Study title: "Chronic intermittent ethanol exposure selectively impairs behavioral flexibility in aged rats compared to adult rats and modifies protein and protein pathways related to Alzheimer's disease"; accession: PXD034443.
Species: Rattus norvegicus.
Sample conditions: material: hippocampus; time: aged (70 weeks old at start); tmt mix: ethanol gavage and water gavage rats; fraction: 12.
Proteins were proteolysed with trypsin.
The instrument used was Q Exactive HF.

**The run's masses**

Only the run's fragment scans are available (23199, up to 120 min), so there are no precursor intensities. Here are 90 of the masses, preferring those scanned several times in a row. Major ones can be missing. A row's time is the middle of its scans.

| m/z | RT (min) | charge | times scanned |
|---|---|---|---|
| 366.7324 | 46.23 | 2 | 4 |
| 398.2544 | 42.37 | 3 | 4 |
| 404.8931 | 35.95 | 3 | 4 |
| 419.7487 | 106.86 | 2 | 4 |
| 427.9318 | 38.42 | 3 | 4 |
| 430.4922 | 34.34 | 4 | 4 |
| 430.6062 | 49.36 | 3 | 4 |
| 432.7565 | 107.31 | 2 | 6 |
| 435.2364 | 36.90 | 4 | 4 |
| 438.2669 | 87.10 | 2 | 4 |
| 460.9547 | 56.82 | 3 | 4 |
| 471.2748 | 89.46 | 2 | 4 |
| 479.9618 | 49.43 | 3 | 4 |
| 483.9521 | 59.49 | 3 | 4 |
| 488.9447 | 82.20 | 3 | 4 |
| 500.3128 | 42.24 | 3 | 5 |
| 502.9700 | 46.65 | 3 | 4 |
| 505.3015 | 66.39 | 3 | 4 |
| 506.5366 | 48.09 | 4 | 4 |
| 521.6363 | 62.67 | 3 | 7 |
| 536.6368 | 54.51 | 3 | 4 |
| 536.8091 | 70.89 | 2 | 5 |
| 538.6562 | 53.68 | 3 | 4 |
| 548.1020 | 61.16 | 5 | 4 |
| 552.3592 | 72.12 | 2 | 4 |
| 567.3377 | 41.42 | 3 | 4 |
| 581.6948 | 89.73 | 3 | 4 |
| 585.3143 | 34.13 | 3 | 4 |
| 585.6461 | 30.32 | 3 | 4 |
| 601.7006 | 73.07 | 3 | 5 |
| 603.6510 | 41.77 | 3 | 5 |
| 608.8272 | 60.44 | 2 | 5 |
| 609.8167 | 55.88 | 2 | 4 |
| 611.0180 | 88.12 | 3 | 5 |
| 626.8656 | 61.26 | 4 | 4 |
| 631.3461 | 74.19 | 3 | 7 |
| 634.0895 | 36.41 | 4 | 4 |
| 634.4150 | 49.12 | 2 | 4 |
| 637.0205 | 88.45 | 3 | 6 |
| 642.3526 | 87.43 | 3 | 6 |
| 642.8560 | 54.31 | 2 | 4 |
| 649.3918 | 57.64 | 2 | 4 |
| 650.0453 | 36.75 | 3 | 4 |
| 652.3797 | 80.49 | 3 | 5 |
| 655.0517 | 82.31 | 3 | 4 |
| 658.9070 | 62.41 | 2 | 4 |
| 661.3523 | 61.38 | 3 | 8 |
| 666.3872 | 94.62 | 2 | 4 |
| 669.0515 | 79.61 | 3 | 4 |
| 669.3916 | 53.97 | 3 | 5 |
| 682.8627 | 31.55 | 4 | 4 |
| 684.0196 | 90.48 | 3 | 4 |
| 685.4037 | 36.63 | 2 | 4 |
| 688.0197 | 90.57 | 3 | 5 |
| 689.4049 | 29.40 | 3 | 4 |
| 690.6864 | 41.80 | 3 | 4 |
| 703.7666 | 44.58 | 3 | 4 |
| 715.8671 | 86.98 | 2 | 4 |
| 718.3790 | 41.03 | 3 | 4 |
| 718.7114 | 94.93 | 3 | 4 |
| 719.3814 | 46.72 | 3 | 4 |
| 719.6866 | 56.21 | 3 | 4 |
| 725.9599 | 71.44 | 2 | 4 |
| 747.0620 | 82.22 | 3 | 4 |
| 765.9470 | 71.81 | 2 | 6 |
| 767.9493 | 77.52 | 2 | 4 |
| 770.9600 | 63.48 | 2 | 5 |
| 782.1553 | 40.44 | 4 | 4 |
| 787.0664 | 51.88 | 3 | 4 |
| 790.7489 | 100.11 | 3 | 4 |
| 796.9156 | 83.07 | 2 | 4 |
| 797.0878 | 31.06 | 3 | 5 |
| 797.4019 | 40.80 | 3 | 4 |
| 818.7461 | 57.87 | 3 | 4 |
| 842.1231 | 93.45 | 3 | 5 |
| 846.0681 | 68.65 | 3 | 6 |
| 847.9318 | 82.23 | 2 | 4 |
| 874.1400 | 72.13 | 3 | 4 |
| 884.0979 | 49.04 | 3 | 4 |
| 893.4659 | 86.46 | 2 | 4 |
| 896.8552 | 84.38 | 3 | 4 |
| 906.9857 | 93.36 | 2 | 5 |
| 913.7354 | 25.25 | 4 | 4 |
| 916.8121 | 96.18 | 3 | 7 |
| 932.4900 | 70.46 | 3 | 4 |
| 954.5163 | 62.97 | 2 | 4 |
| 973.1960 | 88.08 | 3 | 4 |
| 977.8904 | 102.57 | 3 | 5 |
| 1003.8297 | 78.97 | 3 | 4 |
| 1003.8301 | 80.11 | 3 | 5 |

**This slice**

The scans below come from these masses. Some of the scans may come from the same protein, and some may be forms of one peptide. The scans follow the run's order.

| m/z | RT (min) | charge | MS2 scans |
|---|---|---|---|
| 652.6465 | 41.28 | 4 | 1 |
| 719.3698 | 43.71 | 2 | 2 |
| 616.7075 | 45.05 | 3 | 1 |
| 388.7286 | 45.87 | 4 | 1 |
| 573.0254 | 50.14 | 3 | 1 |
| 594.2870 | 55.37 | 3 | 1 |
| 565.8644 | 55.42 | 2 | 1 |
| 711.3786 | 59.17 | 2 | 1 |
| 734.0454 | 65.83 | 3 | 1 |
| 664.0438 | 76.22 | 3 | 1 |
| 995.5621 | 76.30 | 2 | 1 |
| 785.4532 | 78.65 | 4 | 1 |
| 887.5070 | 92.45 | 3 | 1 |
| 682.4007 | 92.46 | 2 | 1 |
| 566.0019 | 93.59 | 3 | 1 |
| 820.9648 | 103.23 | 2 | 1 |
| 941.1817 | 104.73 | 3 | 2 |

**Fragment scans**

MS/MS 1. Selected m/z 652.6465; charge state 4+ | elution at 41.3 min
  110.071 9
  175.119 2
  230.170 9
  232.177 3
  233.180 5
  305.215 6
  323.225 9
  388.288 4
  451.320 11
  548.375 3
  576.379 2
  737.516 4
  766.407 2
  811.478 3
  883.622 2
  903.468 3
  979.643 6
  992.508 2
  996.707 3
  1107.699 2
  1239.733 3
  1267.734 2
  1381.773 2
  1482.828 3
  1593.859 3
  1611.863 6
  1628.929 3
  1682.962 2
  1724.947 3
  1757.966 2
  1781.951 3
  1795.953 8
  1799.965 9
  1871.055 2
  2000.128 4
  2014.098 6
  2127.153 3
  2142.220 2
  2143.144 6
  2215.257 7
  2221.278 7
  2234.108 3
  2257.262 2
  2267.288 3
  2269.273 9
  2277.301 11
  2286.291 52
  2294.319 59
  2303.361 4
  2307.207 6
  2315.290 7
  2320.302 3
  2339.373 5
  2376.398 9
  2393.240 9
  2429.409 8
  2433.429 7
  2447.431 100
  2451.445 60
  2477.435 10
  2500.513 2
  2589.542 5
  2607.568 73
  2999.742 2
Explained peaks: {"y1 +K[+304.2071]": 451.320, "y2 +K[+304.2071]": 883.622, "y3 +L": 996.707, "y8": 1628.929, "y9 +E": 1757.966, "y10 +L": 1871.055, "b1 +[+304.2071]-K[+304.2071]": 737.516, "b3 +LE": 979.643, "b4 +Q": 1107.699, "b5 +C[+57.0215]": 1267.734, "b6 +N": 1381.773, "b7 +T": 1482.828, "b8 +E": 1611.863, "b9 +L": 1724.947, "b8-H2O": 1593.859, "a5": 1239.733, "prec": 2607.568, "whole tag": 305.215}
Matches:
  [+304.2071]-K[+304.2071]LEQC[+57.0215]NTELK[+304.2071]K[+304.2071] - probable, 90%
From: Structural maintenance of chromosomes protein 3 (Smc3, P97690)

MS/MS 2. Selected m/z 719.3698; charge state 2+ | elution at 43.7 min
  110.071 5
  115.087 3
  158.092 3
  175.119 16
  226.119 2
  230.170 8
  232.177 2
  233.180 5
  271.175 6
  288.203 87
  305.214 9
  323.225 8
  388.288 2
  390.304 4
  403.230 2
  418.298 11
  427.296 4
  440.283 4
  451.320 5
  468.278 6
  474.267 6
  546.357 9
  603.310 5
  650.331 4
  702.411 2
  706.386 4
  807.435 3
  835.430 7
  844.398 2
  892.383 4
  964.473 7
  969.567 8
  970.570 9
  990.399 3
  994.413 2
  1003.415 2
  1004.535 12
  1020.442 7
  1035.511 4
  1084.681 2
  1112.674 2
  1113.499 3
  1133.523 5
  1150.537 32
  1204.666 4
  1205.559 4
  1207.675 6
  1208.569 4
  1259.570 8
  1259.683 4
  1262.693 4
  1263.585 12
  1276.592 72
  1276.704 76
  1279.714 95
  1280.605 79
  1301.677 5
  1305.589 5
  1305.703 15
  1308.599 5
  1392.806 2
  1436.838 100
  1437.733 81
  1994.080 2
Explained peaks: {"y1 +R": 175.119, "y2 +L": 288.203, "y3 +D": 403.230, "y4 +A": 474.267, "y5 +E": 603.310, "y7 +C[+57.0215]E": 892.383, "y8 +Q": 1020.442, "b1 +[+304.2071]-L": 418.298, "b2 +Q": 546.357, "b3 +C[+57.0215]": 706.386, "b4 +E": 835.430, "b5 +E": 964.473, "b6 +A": 1035.511, "b7 +D": 1150.537, "y1-NH3": 158.092, "y2-NH3": 271.175, "y8-NH3": 1003.415, "a1": 390.304, "a4": 807.435, "prec": 1437.733, "whole tag": 305.214}
Matches:
  [+304.2071]-LQC[+57.0215]EEADLR - secure, 99%
From: DENN domain containing 5B (Dennd5b, A0A8I5ZYN4)

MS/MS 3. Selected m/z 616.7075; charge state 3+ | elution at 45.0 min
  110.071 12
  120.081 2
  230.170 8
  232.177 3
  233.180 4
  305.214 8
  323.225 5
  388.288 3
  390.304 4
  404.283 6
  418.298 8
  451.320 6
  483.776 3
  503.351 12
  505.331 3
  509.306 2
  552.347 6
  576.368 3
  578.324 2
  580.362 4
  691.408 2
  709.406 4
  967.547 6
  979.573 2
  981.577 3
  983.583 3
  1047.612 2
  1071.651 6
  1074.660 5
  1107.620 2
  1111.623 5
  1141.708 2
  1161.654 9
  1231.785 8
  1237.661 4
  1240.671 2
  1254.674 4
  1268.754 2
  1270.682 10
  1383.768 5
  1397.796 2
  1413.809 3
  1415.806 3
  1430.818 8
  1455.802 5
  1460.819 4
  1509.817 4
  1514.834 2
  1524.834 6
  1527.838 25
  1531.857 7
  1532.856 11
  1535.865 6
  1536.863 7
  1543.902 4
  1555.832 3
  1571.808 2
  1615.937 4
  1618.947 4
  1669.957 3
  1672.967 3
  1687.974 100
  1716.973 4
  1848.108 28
Explained peaks: {"y1 +K[+304.2071]": 451.320, "y2 +E": 580.362, "y3 +E": 709.406, "y4 +K[+304.2071]": 1141.708, "y7 +SAM": 1430.818, "b1 +[+304.2071]-I": 418.298, "b2 +S": 505.331, "b3 +A": 576.368, "b6 +MK[+304.2071]E": 1268.754, "b7 +E": 1397.796, "a1": 390.304, "prec": 1848.108, "whole tag": 305.214}
Matches:
  [+304.2071]-ISAMK[+304.2071]EEK[+304.2071] - probable, 90%
From: Structural maintenance of chromosomes protein 3 (Smc3, P97690)

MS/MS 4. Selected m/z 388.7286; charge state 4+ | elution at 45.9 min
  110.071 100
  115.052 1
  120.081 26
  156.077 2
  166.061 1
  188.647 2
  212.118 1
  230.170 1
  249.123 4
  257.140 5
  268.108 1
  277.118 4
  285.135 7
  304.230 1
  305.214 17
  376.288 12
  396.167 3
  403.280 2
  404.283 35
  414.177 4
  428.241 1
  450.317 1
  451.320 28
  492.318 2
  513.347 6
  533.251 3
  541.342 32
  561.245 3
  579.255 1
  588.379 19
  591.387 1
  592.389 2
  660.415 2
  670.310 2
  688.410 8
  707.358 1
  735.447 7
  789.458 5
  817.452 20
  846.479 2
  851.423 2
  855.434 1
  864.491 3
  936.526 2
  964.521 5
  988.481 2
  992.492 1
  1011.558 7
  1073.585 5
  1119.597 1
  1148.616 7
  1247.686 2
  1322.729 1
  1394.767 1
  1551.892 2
Explained peaks: {"y1 +K[+304.2071]": 451.320, "y2 +H": 588.379, "y3 +F": 735.447, "y4 +E": 864.491, "y5 +F": 1011.558, "y6 +H": 1148.616, "b1 +[+304.2071]-V": 404.283, "b2 +H": 541.342, "b3 +F": 688.410, "b4 +E": 817.452, "b5 +F": 964.521, "y4-H2O": 846.479, "a1": 376.288, "a2": 513.347, "a3": 660.415, "a4": 789.458, "a5": 936.526, "prec": 1551.892, "int. FE-CO": 249.123, "int. HF-CO": 257.140, "int. FE": 277.118, "int. HF": 285.135, "int. HFE-H2O": 396.167, "int. HFE": 414.177, "int. HFEF": 561.245, "imm. H": 110.071, "imm. F": 120.081, "whole tag": 305.214}
Matches:
  [+304.2071]-VHFEFHK[+304.2071] - secure, 99%
From: Activating signal cointegrator 1 complex subunit 3 (Ascc3, F1LPQ2)

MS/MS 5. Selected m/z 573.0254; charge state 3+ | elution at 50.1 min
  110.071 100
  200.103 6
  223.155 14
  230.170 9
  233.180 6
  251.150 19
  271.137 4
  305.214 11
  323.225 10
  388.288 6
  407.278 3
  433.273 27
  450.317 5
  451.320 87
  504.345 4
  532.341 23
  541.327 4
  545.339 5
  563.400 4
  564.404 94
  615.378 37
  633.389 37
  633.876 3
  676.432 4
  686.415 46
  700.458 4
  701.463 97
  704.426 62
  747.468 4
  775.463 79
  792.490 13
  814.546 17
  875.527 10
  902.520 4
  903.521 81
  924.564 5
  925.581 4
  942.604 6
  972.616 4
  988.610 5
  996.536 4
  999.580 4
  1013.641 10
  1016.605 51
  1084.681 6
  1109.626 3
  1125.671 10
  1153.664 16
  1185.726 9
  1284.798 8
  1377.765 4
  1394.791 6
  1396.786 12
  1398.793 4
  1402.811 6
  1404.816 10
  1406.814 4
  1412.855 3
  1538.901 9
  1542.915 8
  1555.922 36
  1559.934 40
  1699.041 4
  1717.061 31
Explained peaks: {"y1 +K[+304.2071]": 451.320, "y2 +L": 564.404, "y3 +H": 701.463, "y4 +L": 814.546, "y5 +Q": 942.604, "y6 +A": 1013.641, "y7 +A": 1084.681, "y8 +T": 1185.726, "y9 +V": 1284.798, "b1 +[+304.2071]-Q": 433.273, "b2 +V": 532.341, "b3 +T": 633.389, "b4 +A": 704.426, "b5 +A": 775.463, "b6 +Q": 903.521, "b7 +L": 1016.605, "b8 +H": 1153.664, "b9++ +L": 633.876, "y5-NH3": 925.581, "b3-H2O": 615.378, "b4-H2O": 686.415, "b7-NH3": 999.580, "a2": 504.345, "a4": 676.432, "a5": 747.468, "a6": 875.527, "a7": 988.610, "a8": 1125.671, "prec": 1717.061, "int. AQ": 200.103, "int. LH-CO": 223.155, "int. LH": 251.150, "imm. H": 110.071, "whole tag": 305.214}
Matches:
  [+304.2071]-QVTAAQLHLK[+304.2071] - secure, 99%
From: Large ribosomal subunit protein uL13m (Mrpl13, F7FDQ1)

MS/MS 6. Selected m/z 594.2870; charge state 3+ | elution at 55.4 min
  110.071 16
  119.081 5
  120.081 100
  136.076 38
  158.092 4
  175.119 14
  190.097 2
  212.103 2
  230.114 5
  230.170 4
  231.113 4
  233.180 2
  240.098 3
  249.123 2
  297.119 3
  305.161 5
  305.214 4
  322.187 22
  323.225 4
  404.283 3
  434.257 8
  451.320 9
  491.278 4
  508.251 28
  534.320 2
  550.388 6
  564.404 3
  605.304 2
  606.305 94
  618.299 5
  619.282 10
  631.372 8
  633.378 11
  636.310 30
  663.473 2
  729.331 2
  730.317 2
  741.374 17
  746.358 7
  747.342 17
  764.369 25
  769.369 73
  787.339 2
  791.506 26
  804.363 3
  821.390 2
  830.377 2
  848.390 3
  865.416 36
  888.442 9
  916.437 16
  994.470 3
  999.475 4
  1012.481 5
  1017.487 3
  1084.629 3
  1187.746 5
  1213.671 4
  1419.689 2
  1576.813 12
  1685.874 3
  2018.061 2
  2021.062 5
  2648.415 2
Explained peaks: {"y1 +R": 175.119, "y2 +F": 322.187, "y4 +GE": 508.251, "y5 +Q": 636.310, "y6 +Q": 764.369, "y7 +T": 865.416, "y8 +F": 1012.481, "b1 +[+304.2071]-E": 434.257, "b2 +G": 491.278, "b3 +D": 606.305, "b4 +Y": 769.369, "b5 +F": 916.437, "b6 +T": 1017.487, "y1-NH3": 158.092, "y2-NH3": 305.161, "y5-H2O": 618.299, "y5-NH3": 619.282, "y6-H2O": 746.358, "y6-NH3": 747.342, "y7-NH3": 848.390, "y8-H2O": 994.470, "b6-H2O": 999.475, "a4": 741.374, "a5": 888.442, "int. TQ-H2O": 212.103, "int. TQ": 230.114, "int. FT-H2O": 231.113, "int. FT": 249.123, "imm. F": 120.081, "imm. Y": 136.076, "whole tag": 305.214}
Matches:
  [+304.2071]-EGDYFTQQGEFR - secure, 99%
From: dolichyl-diphosphooligosaccharide--protein glycotransferase (Stt3b, A0ABK0L9F4)

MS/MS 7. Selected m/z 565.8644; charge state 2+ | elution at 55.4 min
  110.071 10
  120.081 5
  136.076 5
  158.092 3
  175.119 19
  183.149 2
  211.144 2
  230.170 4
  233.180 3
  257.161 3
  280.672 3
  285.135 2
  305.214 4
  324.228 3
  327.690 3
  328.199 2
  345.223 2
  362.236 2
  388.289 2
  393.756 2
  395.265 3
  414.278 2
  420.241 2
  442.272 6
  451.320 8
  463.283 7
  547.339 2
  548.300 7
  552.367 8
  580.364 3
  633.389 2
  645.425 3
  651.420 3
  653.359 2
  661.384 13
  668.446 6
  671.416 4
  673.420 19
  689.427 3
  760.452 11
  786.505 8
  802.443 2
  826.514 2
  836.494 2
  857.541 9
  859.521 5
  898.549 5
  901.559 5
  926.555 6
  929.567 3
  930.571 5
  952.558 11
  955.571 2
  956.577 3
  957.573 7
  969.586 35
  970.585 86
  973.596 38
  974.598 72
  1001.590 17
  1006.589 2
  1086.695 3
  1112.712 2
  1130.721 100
Explained peaks: {"y1 +R": 175.119, "y3 +AV": 345.223, "y6 +PLL": 668.446, "b1 +[+304.2071]-G": 362.236, "b2 +T": 463.283, "b4 +PL": 673.420, "b5 +L": 786.505, "b6 +A": 857.541, "y1-NH3": 158.092, "y2-NH3": 257.161, "y3-NH3": 328.199, "y6-NH3": 651.420, "a4": 645.425, "prec": 1130.721, "whole tag": 305.214}
Matches:
  [+304.2071]-GTPLLAVR - probable, 90%
From: Immunity-related GTPase Q (Irgq, A0ABK0M2S5)

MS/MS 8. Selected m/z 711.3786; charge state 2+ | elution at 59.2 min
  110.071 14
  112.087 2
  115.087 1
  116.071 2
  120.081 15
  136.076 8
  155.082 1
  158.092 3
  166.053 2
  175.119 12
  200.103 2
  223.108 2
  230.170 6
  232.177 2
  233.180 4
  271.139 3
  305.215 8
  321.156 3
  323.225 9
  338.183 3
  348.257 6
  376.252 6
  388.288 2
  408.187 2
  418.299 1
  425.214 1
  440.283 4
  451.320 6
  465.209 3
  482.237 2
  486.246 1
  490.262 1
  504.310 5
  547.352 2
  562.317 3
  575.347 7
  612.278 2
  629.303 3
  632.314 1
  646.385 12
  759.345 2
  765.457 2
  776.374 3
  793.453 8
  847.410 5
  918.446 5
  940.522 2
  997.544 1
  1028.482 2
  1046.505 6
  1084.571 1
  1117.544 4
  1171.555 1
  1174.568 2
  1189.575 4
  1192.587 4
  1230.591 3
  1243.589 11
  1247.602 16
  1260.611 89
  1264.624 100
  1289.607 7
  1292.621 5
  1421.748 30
Explained peaks: {"y1 +R": 175.119, "y2 +Y": 338.183, "y3 +S": 425.214, "y4 +G": 482.237, "y5 +F": 629.303, "y6 +F": 776.374, "y7 +A": 847.410, "y8 +A": 918.446, "y9 +Q": 1046.505, "b1 +[+304.2071]-A": 376.252, "b2 +Q": 504.310, "b3 +A": 575.347, "b4 +A": 646.385, "b5 +F": 793.453, "b6 +F": 940.522, "b7 +G": 997.544, "b8 +S": 1084.571, "y1-NH3": 158.092, "y2-NH3": 321.156, "y3-NH3": 408.187, "y4-NH3": 465.209, "y5-NH3": 612.278, "y6-NH3": 759.345, "a1": 348.257, "a3": 547.352, "a5": 765.457, "prec": 1421.748, "int. QAA": 271.139, "imm. R-NH3": 112.087, "imm. F": 120.081, "imm. Y": 136.076, "whole tag": 305.215}
Matches:
  [+304.2071]-AQAAFFGSYR - secure, 99%
From: DENN domain containing 1A (Dennd1a, A0ABK0LPF5)

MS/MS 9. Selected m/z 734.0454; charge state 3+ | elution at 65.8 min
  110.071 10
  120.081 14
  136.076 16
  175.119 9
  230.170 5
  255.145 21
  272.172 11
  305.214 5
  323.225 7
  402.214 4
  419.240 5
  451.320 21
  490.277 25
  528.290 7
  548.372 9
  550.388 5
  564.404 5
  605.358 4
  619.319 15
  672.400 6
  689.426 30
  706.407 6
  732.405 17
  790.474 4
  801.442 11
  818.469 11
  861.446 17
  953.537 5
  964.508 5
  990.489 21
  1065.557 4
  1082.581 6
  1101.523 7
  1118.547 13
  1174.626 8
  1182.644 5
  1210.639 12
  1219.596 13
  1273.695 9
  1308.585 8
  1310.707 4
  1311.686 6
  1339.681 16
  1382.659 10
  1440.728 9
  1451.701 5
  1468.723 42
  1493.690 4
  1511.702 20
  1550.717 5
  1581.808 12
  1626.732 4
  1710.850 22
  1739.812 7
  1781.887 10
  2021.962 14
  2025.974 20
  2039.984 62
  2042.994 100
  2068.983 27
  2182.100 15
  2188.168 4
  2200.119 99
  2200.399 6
Explained peaks: {"y1 +R": 175.119, "y2 +P": 272.172, "y3 +F": 419.240, "y4 +A": 490.277, "y5 +E": 619.319, "y6 +I": 732.405, "y7 +E": 861.446, "y8 +E": 990.489, "y9 +Q": 1118.547, "y10 +T": 1219.596, "y11 +Y": 1382.659, "y12 +E": 1511.702, "y13 +D": 1626.732, "y14 +L": 1739.812, "b3 +[+304.2071]-RLD": 689.426, "b4 +E": 818.469, "b6 +YT": 1082.581, "b7 +Q": 1210.639, "b8 +E": 1339.681, "b9 +E": 1468.723, "b10 +I": 1581.808, "b11 +E": 1710.850, "b12 +A": 1781.887, "y2-NH3": 255.145, "y3-NH3": 402.214, "y9-NH3": 1101.523, "y12-H2O": 1493.690, "b3-NH3": 672.400, "b4-NH3": 801.442, "b5-NH3": 964.508, "b6-NH3": 1065.557, "b9-NH3": 1451.701, "a4": 790.474, "a7": 1182.644, "a8": 1311.686, "a9": 1440.728, "prec": 2200.119, "imm. F": 120.081, "imm. Y": 136.076, "whole tag": 305.214}
Matches:
  [+304.2071]-RLDEYTQEEIEAFPR - secure, 99%
From: Large ribosomal subunit protein uL13m (Mrpl13, F7FDQ1)

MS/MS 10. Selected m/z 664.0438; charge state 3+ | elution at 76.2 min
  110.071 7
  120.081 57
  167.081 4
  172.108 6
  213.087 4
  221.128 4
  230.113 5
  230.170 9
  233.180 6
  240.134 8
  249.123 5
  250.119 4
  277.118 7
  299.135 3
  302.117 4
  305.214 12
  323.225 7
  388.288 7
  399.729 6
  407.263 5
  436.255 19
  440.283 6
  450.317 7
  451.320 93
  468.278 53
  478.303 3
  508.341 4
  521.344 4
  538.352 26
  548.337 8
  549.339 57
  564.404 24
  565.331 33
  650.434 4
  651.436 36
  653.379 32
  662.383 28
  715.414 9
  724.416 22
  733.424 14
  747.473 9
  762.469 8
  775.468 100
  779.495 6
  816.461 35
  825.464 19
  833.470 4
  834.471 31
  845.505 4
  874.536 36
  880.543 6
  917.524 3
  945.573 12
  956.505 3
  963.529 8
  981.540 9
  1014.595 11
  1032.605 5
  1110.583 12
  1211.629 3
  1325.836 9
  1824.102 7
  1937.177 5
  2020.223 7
Explained peaks: {"y1 +K[+304.2071]": 451.320, "y2 +I": 564.404, "y3 +S": 651.436, "y4 +Q": 779.495, "y5 +T": 880.543, "b1 +[+304.2071]-M": 436.255, "b2 +L": 549.339, "b4 +PS": 733.424, "b5 +T": 834.471, "b6 +F": 981.540, "b7 +E": 1110.583, "b8 +T": 1211.629, "y4-NH3": 762.469, "b4-H2O": 715.414, "b5-H2O": 816.461, "b6-H2O": 963.529, "a2": 521.344, "int. TF-CO": 221.128, "int. TQ": 230.113, "int. TF": 249.123, "int. FE": 277.118, "imm. F": 120.081, "whole tag": 305.214}
Matches:
  [+304.2071]-MLPSTFETQSIK[+304.2071] - secure, 99%
From: Mitochondrial proton/calcium exchanger protein (Letm1, Q5XIN6)

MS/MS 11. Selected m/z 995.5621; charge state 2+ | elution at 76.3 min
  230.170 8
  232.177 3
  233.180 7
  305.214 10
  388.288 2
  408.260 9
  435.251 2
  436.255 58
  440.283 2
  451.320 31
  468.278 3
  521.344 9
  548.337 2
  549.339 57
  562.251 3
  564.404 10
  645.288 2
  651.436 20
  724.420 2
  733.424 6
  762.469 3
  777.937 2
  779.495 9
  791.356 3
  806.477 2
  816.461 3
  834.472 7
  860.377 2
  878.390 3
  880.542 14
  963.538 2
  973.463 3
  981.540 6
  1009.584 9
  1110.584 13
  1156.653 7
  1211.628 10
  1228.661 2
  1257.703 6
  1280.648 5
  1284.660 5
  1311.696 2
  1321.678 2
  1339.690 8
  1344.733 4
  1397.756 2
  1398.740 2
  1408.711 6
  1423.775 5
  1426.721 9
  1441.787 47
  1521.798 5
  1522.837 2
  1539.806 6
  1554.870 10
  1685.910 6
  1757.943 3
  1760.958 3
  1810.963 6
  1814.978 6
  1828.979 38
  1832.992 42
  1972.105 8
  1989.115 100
The same neutral mass as scan 10, at another charge and at about the same time. Recurring here: that scan's b6, b7, b8, y1, y2, y3, y4 and y5.
Explained peaks: {"y1 +K[+304.2071]": 451.320, "y2 +I": 564.404, "y3 +S": 651.436, "y4 +Q": 779.495, "y5 +T": 880.542, "y6 +E": 1009.584, "y7 +F": 1156.653, "y8 +T": 1257.703, "y9 +S": 1344.733, "y10 +P": 1441.787, "y11 +L": 1554.870, "y11++": 777.937, "b1 +[+304.2071]-M": 436.255, "b2 +L": 549.339, "b4 +PS": 733.424, "b5 +T": 834.472, "b6 +F": 981.540, "b7 +E": 1110.584, "b8 +T": 1211.628, "b9 +Q": 1339.690, "b10 +S": 1426.721, "b11 +I": 1539.806, "y4-NH3": 762.469, "y10-H2O": 1423.775, "b5-H2O": 816.461, "b6-H2O": 963.538, "b9-H2O": 1321.678, "b10-H2O": 1408.711, "b11-H2O": 1521.798, "a1": 408.260, "a2": 521.344, "a5": 806.477, "a9": 1311.696, "int. PSTFE": 562.251, "whole tag": 305.214}
Matches:
  [+304.2071]-MLPSTFETQSIK[+304.2071] - secure, 99%
From: Mitochondrial proton/calcium exchanger protein (Letm1, Q5XIN6)

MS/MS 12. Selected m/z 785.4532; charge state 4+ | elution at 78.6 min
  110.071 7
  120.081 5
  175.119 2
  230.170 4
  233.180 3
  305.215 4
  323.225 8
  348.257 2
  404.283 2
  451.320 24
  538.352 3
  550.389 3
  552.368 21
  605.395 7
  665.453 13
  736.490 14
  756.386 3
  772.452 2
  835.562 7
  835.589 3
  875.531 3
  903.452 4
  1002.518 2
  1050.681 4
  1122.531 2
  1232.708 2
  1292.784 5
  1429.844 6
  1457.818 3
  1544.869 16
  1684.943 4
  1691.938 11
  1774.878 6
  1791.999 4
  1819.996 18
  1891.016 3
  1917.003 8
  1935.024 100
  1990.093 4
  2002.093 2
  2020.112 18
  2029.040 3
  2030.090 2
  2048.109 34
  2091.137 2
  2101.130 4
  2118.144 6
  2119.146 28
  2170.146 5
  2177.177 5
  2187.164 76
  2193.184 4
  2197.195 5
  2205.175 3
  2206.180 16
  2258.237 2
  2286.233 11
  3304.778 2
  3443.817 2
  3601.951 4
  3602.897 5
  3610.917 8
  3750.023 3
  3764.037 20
Explained peaks: no assignments
Matches: no reliable match

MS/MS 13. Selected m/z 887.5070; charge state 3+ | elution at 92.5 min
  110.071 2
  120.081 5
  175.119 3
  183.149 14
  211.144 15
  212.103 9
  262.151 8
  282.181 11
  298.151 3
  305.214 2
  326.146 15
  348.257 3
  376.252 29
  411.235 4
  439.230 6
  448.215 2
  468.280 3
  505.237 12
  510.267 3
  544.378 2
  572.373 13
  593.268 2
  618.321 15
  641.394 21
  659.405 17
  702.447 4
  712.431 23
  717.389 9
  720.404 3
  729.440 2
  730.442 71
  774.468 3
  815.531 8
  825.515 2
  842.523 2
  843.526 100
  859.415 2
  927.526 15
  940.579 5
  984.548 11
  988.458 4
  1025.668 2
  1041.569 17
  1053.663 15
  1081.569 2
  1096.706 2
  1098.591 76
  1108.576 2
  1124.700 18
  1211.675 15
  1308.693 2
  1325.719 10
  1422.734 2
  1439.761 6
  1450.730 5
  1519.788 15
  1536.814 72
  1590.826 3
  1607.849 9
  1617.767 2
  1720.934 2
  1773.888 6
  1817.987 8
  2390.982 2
Explained peaks: {"y1 +R": 175.119, "y2 +S": 262.151, "y4 +GE": 448.215, "y5 +G": 505.237, "y6 +L": 618.321, "y7 +V": 717.389, "y9 +PI": 927.526, "y10 +G": 984.548, "y11 +G": 1041.569, "y12 +G": 1098.591, "y13 +L": 1211.675, "y14 +N": 1325.719, "y15 +N": 1439.761, "y16 +P": 1536.814, "y17 +A": 1607.849, "y18 +L": 1720.934, "y19 +P": 1817.987, "b1 +[+304.2071]-A": 376.252, "b3 +PV": 572.373, "b4 +S": 659.405, "b5 +A": 730.442, "b6 +L": 843.526, "b7 +P": 940.579, "b8 +L": 1053.663, "b9 +A": 1124.700, "y12-NH3": 1081.569, "y14-NH3": 1308.693, "y15-NH3": 1422.734, "y16-NH3": 1519.788, "y17-NH3": 1590.826, "b4-H2O": 641.394, "b5-H2O": 712.431, "b6-H2O": 825.515, "a1": 348.257, "a3": 544.378, "a5": 702.447, "a6": 815.531, "a8": 1025.668, "a9": 1096.706, "int. LP-CO": 183.149, "int. LP": 211.144, "int. PN": 212.103, "int. ALP": 282.181, "int. PNN": 326.146, "int. PNNL": 439.230, "int. PVSAL": 468.280, "whole tag": 305.214}
Matches:
  [+304.2071]-APVSALPLAPNNLGGGPIVLGGESR - secure, 99%
From: Syntaxin-5 (Stx5, Q08851)

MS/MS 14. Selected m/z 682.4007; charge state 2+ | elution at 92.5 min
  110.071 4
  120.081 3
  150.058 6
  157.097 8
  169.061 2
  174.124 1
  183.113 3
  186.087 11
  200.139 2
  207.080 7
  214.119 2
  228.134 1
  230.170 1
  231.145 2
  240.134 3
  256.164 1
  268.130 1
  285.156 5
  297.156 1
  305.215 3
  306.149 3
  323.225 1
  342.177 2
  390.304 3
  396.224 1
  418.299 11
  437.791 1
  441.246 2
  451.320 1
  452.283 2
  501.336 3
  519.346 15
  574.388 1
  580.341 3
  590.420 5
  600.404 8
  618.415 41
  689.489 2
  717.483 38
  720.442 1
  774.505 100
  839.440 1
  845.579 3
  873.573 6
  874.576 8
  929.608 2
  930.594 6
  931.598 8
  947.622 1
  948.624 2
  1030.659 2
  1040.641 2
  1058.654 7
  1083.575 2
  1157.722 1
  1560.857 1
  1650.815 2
Explained peaks: {"y1 +M": 150.058, "y2 +G": 207.080, "y3 +V": 306.149, "b1 +[+304.2071]-I": 418.299, "b2 +T": 519.346, "b3 +V": 618.415, "b4 +V": 717.483, "b5 +G": 774.505, "b6 +V": 873.573, "b7 +G": 930.594, "b8 +Q": 1058.654, "b9 +V": 1157.722, "b2-H2O": 501.336, "b3-H2O": 600.404, "b8-H2O": 1040.641, "a1": 390.304, "a3": 590.420, "a4": 689.489, "a6": 845.579, "a8": 1030.659, "int. VG": 157.097, "int. GQ": 186.087, "int. QV-CO": 200.139, "int. GVG": 214.119, "int. QV": 228.134, "int. VVG": 256.164, "int. VGQ": 285.156, "int. GVGQ": 342.177, "whole tag": 305.215}
Matches:
  [+304.2071]-ITVVGVGQVGM - secure, 99%
From: L-lactate dehydrogenase B chain (Ldhb, P42123)

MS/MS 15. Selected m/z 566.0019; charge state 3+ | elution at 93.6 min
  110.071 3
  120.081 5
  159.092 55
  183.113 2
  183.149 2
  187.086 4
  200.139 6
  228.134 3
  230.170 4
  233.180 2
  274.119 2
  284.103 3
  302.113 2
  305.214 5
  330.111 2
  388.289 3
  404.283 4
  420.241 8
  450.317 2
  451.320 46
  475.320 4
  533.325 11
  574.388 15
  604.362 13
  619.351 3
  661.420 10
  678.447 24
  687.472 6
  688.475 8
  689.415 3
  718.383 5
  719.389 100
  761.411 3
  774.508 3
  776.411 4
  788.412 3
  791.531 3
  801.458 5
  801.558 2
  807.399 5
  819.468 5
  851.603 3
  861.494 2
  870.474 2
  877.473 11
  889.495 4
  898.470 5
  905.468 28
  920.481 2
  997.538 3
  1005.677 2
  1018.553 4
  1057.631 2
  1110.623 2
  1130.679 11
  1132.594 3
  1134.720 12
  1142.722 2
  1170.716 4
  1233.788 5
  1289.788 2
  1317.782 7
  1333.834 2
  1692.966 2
Explained peaks: {"y1 +K[+304.2071]": 451.320, "y3 +NI": 678.447, "y4 +L": 791.531, "b1 +[+304.2071]-D": 420.241, "b2 +L": 533.325, "b3 +A": 604.362, "b4 +D": 719.389, "b5 +W": 905.468, "b6 +L": 1018.553, "b7 +N": 1132.594, "y3-NH3": 661.420, "y4-NH3": 774.508, "a5": 877.473, "int. LN-CO": 200.139, "int. LN": 228.134, "int. DW-CO": 274.119, "int. DW": 302.113, "imm. W": 159.092, "whole tag": 305.214}
Matches:
  [+304.2071]-DLADWLNIK[+304.2071] - secure, 99%
From: Activating signal cointegrator 1 complex subunit 3 (Ascc3, F1LPQ2)

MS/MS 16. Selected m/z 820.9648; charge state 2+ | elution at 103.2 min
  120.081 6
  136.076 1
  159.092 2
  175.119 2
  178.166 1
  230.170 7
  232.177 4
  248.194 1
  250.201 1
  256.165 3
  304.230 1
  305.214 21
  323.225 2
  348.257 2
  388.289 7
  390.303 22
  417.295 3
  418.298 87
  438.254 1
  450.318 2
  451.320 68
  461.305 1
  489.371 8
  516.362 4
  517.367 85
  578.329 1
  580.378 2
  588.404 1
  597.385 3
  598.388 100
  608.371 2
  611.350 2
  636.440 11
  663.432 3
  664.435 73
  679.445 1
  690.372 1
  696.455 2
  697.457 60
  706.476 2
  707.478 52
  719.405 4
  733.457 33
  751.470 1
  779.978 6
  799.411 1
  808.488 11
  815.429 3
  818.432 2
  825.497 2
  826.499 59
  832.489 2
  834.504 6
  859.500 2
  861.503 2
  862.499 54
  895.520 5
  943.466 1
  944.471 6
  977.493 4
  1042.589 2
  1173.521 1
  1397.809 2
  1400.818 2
Explained peaks: {"y1 +K[+304.2071]": 451.320, "y2 +F": 598.388, "y3 +V": 697.457, "y4 +E": 826.499, "y5 +C[+47.9847]": 977.493, "b1 +[+304.2071]-L": 418.298, "b2 +V": 517.367, "b3 +F": 664.435, "b4 +C[+47.9847]": 815.429, "b5 +E": 944.471, "y2-H2O": 580.378, "y3-H2O": 679.445, "y4-H2O": 808.488, "a1": 390.303, "a2": 489.371, "a3": 636.440, "imm. F": 120.081, "whole tag": 305.214}
Matches:
  [+304.2071]-LVFC[+47.9847]EVFK[+304.2071] - probable, 90%
From: Glutamine synthetase (Glul, P09606)

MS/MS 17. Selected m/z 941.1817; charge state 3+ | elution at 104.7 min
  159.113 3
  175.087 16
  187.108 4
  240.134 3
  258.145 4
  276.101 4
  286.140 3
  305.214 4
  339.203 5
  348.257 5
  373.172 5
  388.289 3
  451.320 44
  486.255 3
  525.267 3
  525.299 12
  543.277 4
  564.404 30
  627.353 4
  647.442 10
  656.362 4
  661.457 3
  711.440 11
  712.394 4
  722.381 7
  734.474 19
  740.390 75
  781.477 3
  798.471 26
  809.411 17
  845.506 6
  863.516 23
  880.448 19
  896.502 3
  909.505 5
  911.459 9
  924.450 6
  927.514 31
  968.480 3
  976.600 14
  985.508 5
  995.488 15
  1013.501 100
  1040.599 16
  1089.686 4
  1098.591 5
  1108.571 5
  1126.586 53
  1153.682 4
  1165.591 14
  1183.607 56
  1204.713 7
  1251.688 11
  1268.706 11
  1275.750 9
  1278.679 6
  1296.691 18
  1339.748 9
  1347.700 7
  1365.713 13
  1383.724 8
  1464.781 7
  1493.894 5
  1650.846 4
Explained peaks: {"y1 +K[+304.2071]": 451.320, "y2 +L": 564.404, "y3 +M[+15.9949]": 711.440, "y4 +S": 798.471, "y5 +E": 927.514, "y6 +I": 1040.599, "y7 +L": 1153.682, "y8 +D": 1268.706, "y9 +A": 1339.748, "y17++": 1098.591, "b2 +[+304.2071]-GY": 525.299, "b4 +TN": 740.390, "b6 +W[+15.9949]A": 1013.501, "b7 +I": 1126.586, "b8 +G": 1183.607, "b9 +L": 1296.691, "b10 +S": 1383.724, "y3-CH4SO": 647.442, "y4-CH4SO": 734.474, "y5-CH4SO": 863.516, "y5-H2O": 909.505, "y6-CH4SO": 976.600, "y7-CH4SO": 1089.686, "y8-CH4SO": 1204.713, "y8-NH3": 1251.688, "y9-CH4SO": 1275.750, "y14-NH3++": 896.502, "b4-H2O": 722.381, "b5-H2O": 924.450, "b6-H2O": 995.488, "b7-H2O": 1108.571, "b8-H2O": 1165.591, "b9-H2O": 1278.679, "b10-H2O": 1365.713, "b11-H2O": 1464.781, "b13-H2O": 1650.846, "a4": 712.394, "a6": 985.508, "int. SV-CO": 159.113, "int. SV": 187.108, "int. GLS-H2O": 240.134, "int. GLS": 258.145, "int. VAD": 286.140, "int. SVAD": 373.172, "whole tag": 305.214}
Matches:
  [+304.2071]-GYTNW[+15.9949]AIGLSVADLIESM[+15.9949]LK[+304.2071] - favoured, 75%
From: L-lactate dehydrogenase B chain (Ldhb, P42123), if the peptide is right

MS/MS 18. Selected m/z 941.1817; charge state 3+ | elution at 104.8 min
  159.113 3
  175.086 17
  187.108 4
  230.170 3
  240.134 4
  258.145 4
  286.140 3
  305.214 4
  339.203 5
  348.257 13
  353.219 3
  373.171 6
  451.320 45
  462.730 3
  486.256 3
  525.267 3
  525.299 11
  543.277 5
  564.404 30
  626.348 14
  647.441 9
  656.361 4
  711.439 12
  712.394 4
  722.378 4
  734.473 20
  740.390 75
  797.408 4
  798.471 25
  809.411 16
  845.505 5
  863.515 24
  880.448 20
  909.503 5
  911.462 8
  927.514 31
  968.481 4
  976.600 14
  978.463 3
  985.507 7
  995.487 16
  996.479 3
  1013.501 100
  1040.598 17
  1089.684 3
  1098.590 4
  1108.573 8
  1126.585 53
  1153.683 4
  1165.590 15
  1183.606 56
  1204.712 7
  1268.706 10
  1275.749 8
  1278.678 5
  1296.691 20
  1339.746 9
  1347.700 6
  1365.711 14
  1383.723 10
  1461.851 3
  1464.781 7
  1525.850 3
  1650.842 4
Explained peaks: {"y1 +K[+304.2071]": 451.320, "y2 +L": 564.404, "y3 +M[+15.9949]": 711.439, "y4 +S": 798.471, "y5 +E": 927.514, "y6 +I": 1040.598, "y7 +L": 1153.683, "y8 +D": 1268.706, "y9 +A": 1339.746, "y11 +SV": 1525.850, "y17++": 1098.590, "b2 +[+304.2071]-GY": 525.299, "b3 +T": 626.348, "b4 +N": 740.390, "b6 +W[+15.9949]A": 1013.501, "b7 +I": 1126.585, "b8 +G": 1183.606, "b9 +L": 1296.691, "b10 +S": 1383.723, "y3-CH4SO": 647.441, "y4-CH4SO": 734.473, "y5-CH4SO": 863.515, "y5-H2O": 909.503, "y6-CH4SO": 976.600, "y7-CH4SO": 1089.684, "y8-CH4SO": 1204.712, "y9-CH4SO": 1275.749, "y11-CH4SO": 1461.851, "b4-H2O": 722.378, "b6-H2O": 995.487, "b6-NH3": 996.479, "b7-H2O": 1108.573, "b8-H2O": 1165.590, "b9-H2O": 1278.678, "b10-H2O": 1365.711, "b11-H2O": 1464.781, "b13-H2O": 1650.842, "a4": 712.394, "a6": 985.507, "int. SV-CO": 159.113, "int. SV": 187.108, "int. GLS-H2O": 240.134, "int. GLS": 258.145, "int. VAD": 286.140, "int. SVAD": 373.171, "whole tag": 305.214}
Matches:
  [+304.2071]-GYTNW[+15.9949]AIGLSVADLIESM[+15.9949]LK[+304.2071] - favoured, 75%
From: L-lactate dehydrogenase B chain (Ldhb, P42123), if the peptide is right

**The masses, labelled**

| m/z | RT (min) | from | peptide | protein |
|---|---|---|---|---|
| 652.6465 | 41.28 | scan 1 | [+304.2071]-K[+304.2071]LEQC[+57.0215]NTELK[+304.2071]K[+304.2071] | Smc3 |
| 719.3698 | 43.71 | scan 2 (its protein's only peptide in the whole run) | [+304.2071]-LQC[+57.0215]EEADLR | Dennd5b (rests on one peptide) |
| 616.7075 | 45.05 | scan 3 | [+304.2071]-ISAMK[+304.2071]EEK[+304.2071] | Smc3 |
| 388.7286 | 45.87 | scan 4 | [+304.2071]-VHFEFHK[+304.2071] | Ascc3 |
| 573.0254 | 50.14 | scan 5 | [+304.2071]-QVTAAQLHLK[+304.2071] | Mrpl13 |
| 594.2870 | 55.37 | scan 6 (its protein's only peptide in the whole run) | [+304.2071]-EGDYFTQQGEFR | Stt3b (rests on one peptide) |
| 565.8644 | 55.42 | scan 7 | [+304.2071]-GTPLLAVR | Irgq |
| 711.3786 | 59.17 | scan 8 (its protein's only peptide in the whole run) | [+304.2071]-AQAAFFGSYR | Dennd1a (rests on one peptide) |
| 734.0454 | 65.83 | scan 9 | [+304.2071]-RLDEYTQEEIEAFPR | Mrpl13 |
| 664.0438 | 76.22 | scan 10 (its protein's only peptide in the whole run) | [+304.2071]-MLPSTFETQSIK[+304.2071] | Letm1 (rests on one peptide) |
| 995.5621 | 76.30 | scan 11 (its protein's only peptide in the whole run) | [+304.2071]-MLPSTFETQSIK[+304.2071] | Letm1 (rests on one peptide) |
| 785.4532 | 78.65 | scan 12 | unassigned | - |
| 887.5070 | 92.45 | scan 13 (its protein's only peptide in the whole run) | [+304.2071]-APVSALPLAPNNLGGGPIVLGGESR | Stx5 (rests on one peptide) |
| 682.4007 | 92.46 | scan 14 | [+304.2071]-ITVVGVGQVGM | Ldhb |
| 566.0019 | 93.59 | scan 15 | [+304.2071]-DLADWLNIK[+304.2071] | Ascc3 |
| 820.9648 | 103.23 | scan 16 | [+304.2071]-LVFC[+47.9847]EVFK[+304.2071] | Glul |
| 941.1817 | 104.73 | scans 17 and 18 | [+304.2071]-GYTNW[+15.9949]AIGLSVADLIESM[+15.9949]LK[+304.2071] (uncertain) | Ldhb, if the peptide is right |

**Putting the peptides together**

- Scans 1 and 3: 2 peptides of Structural maintenance of chromosomes protein 3 (Smc3, P97690). These scans cover residues 281-288 and 968-978 of its 1191 residues.
- Scans 4 and 15: 2 peptides of Activating signal cointegrator 1 complex subunit 3 (Ascc3, F1LPQ2). These scans cover residues 1499-1507 and 2089-2095 of its 2197 residues.
- Scans 5 and 9: 2 peptides of Large ribosomal subunit protein uL13m (Mrpl13, F7FDQ1). These scans cover residues 89-98 and 154-168 of its 178 residues.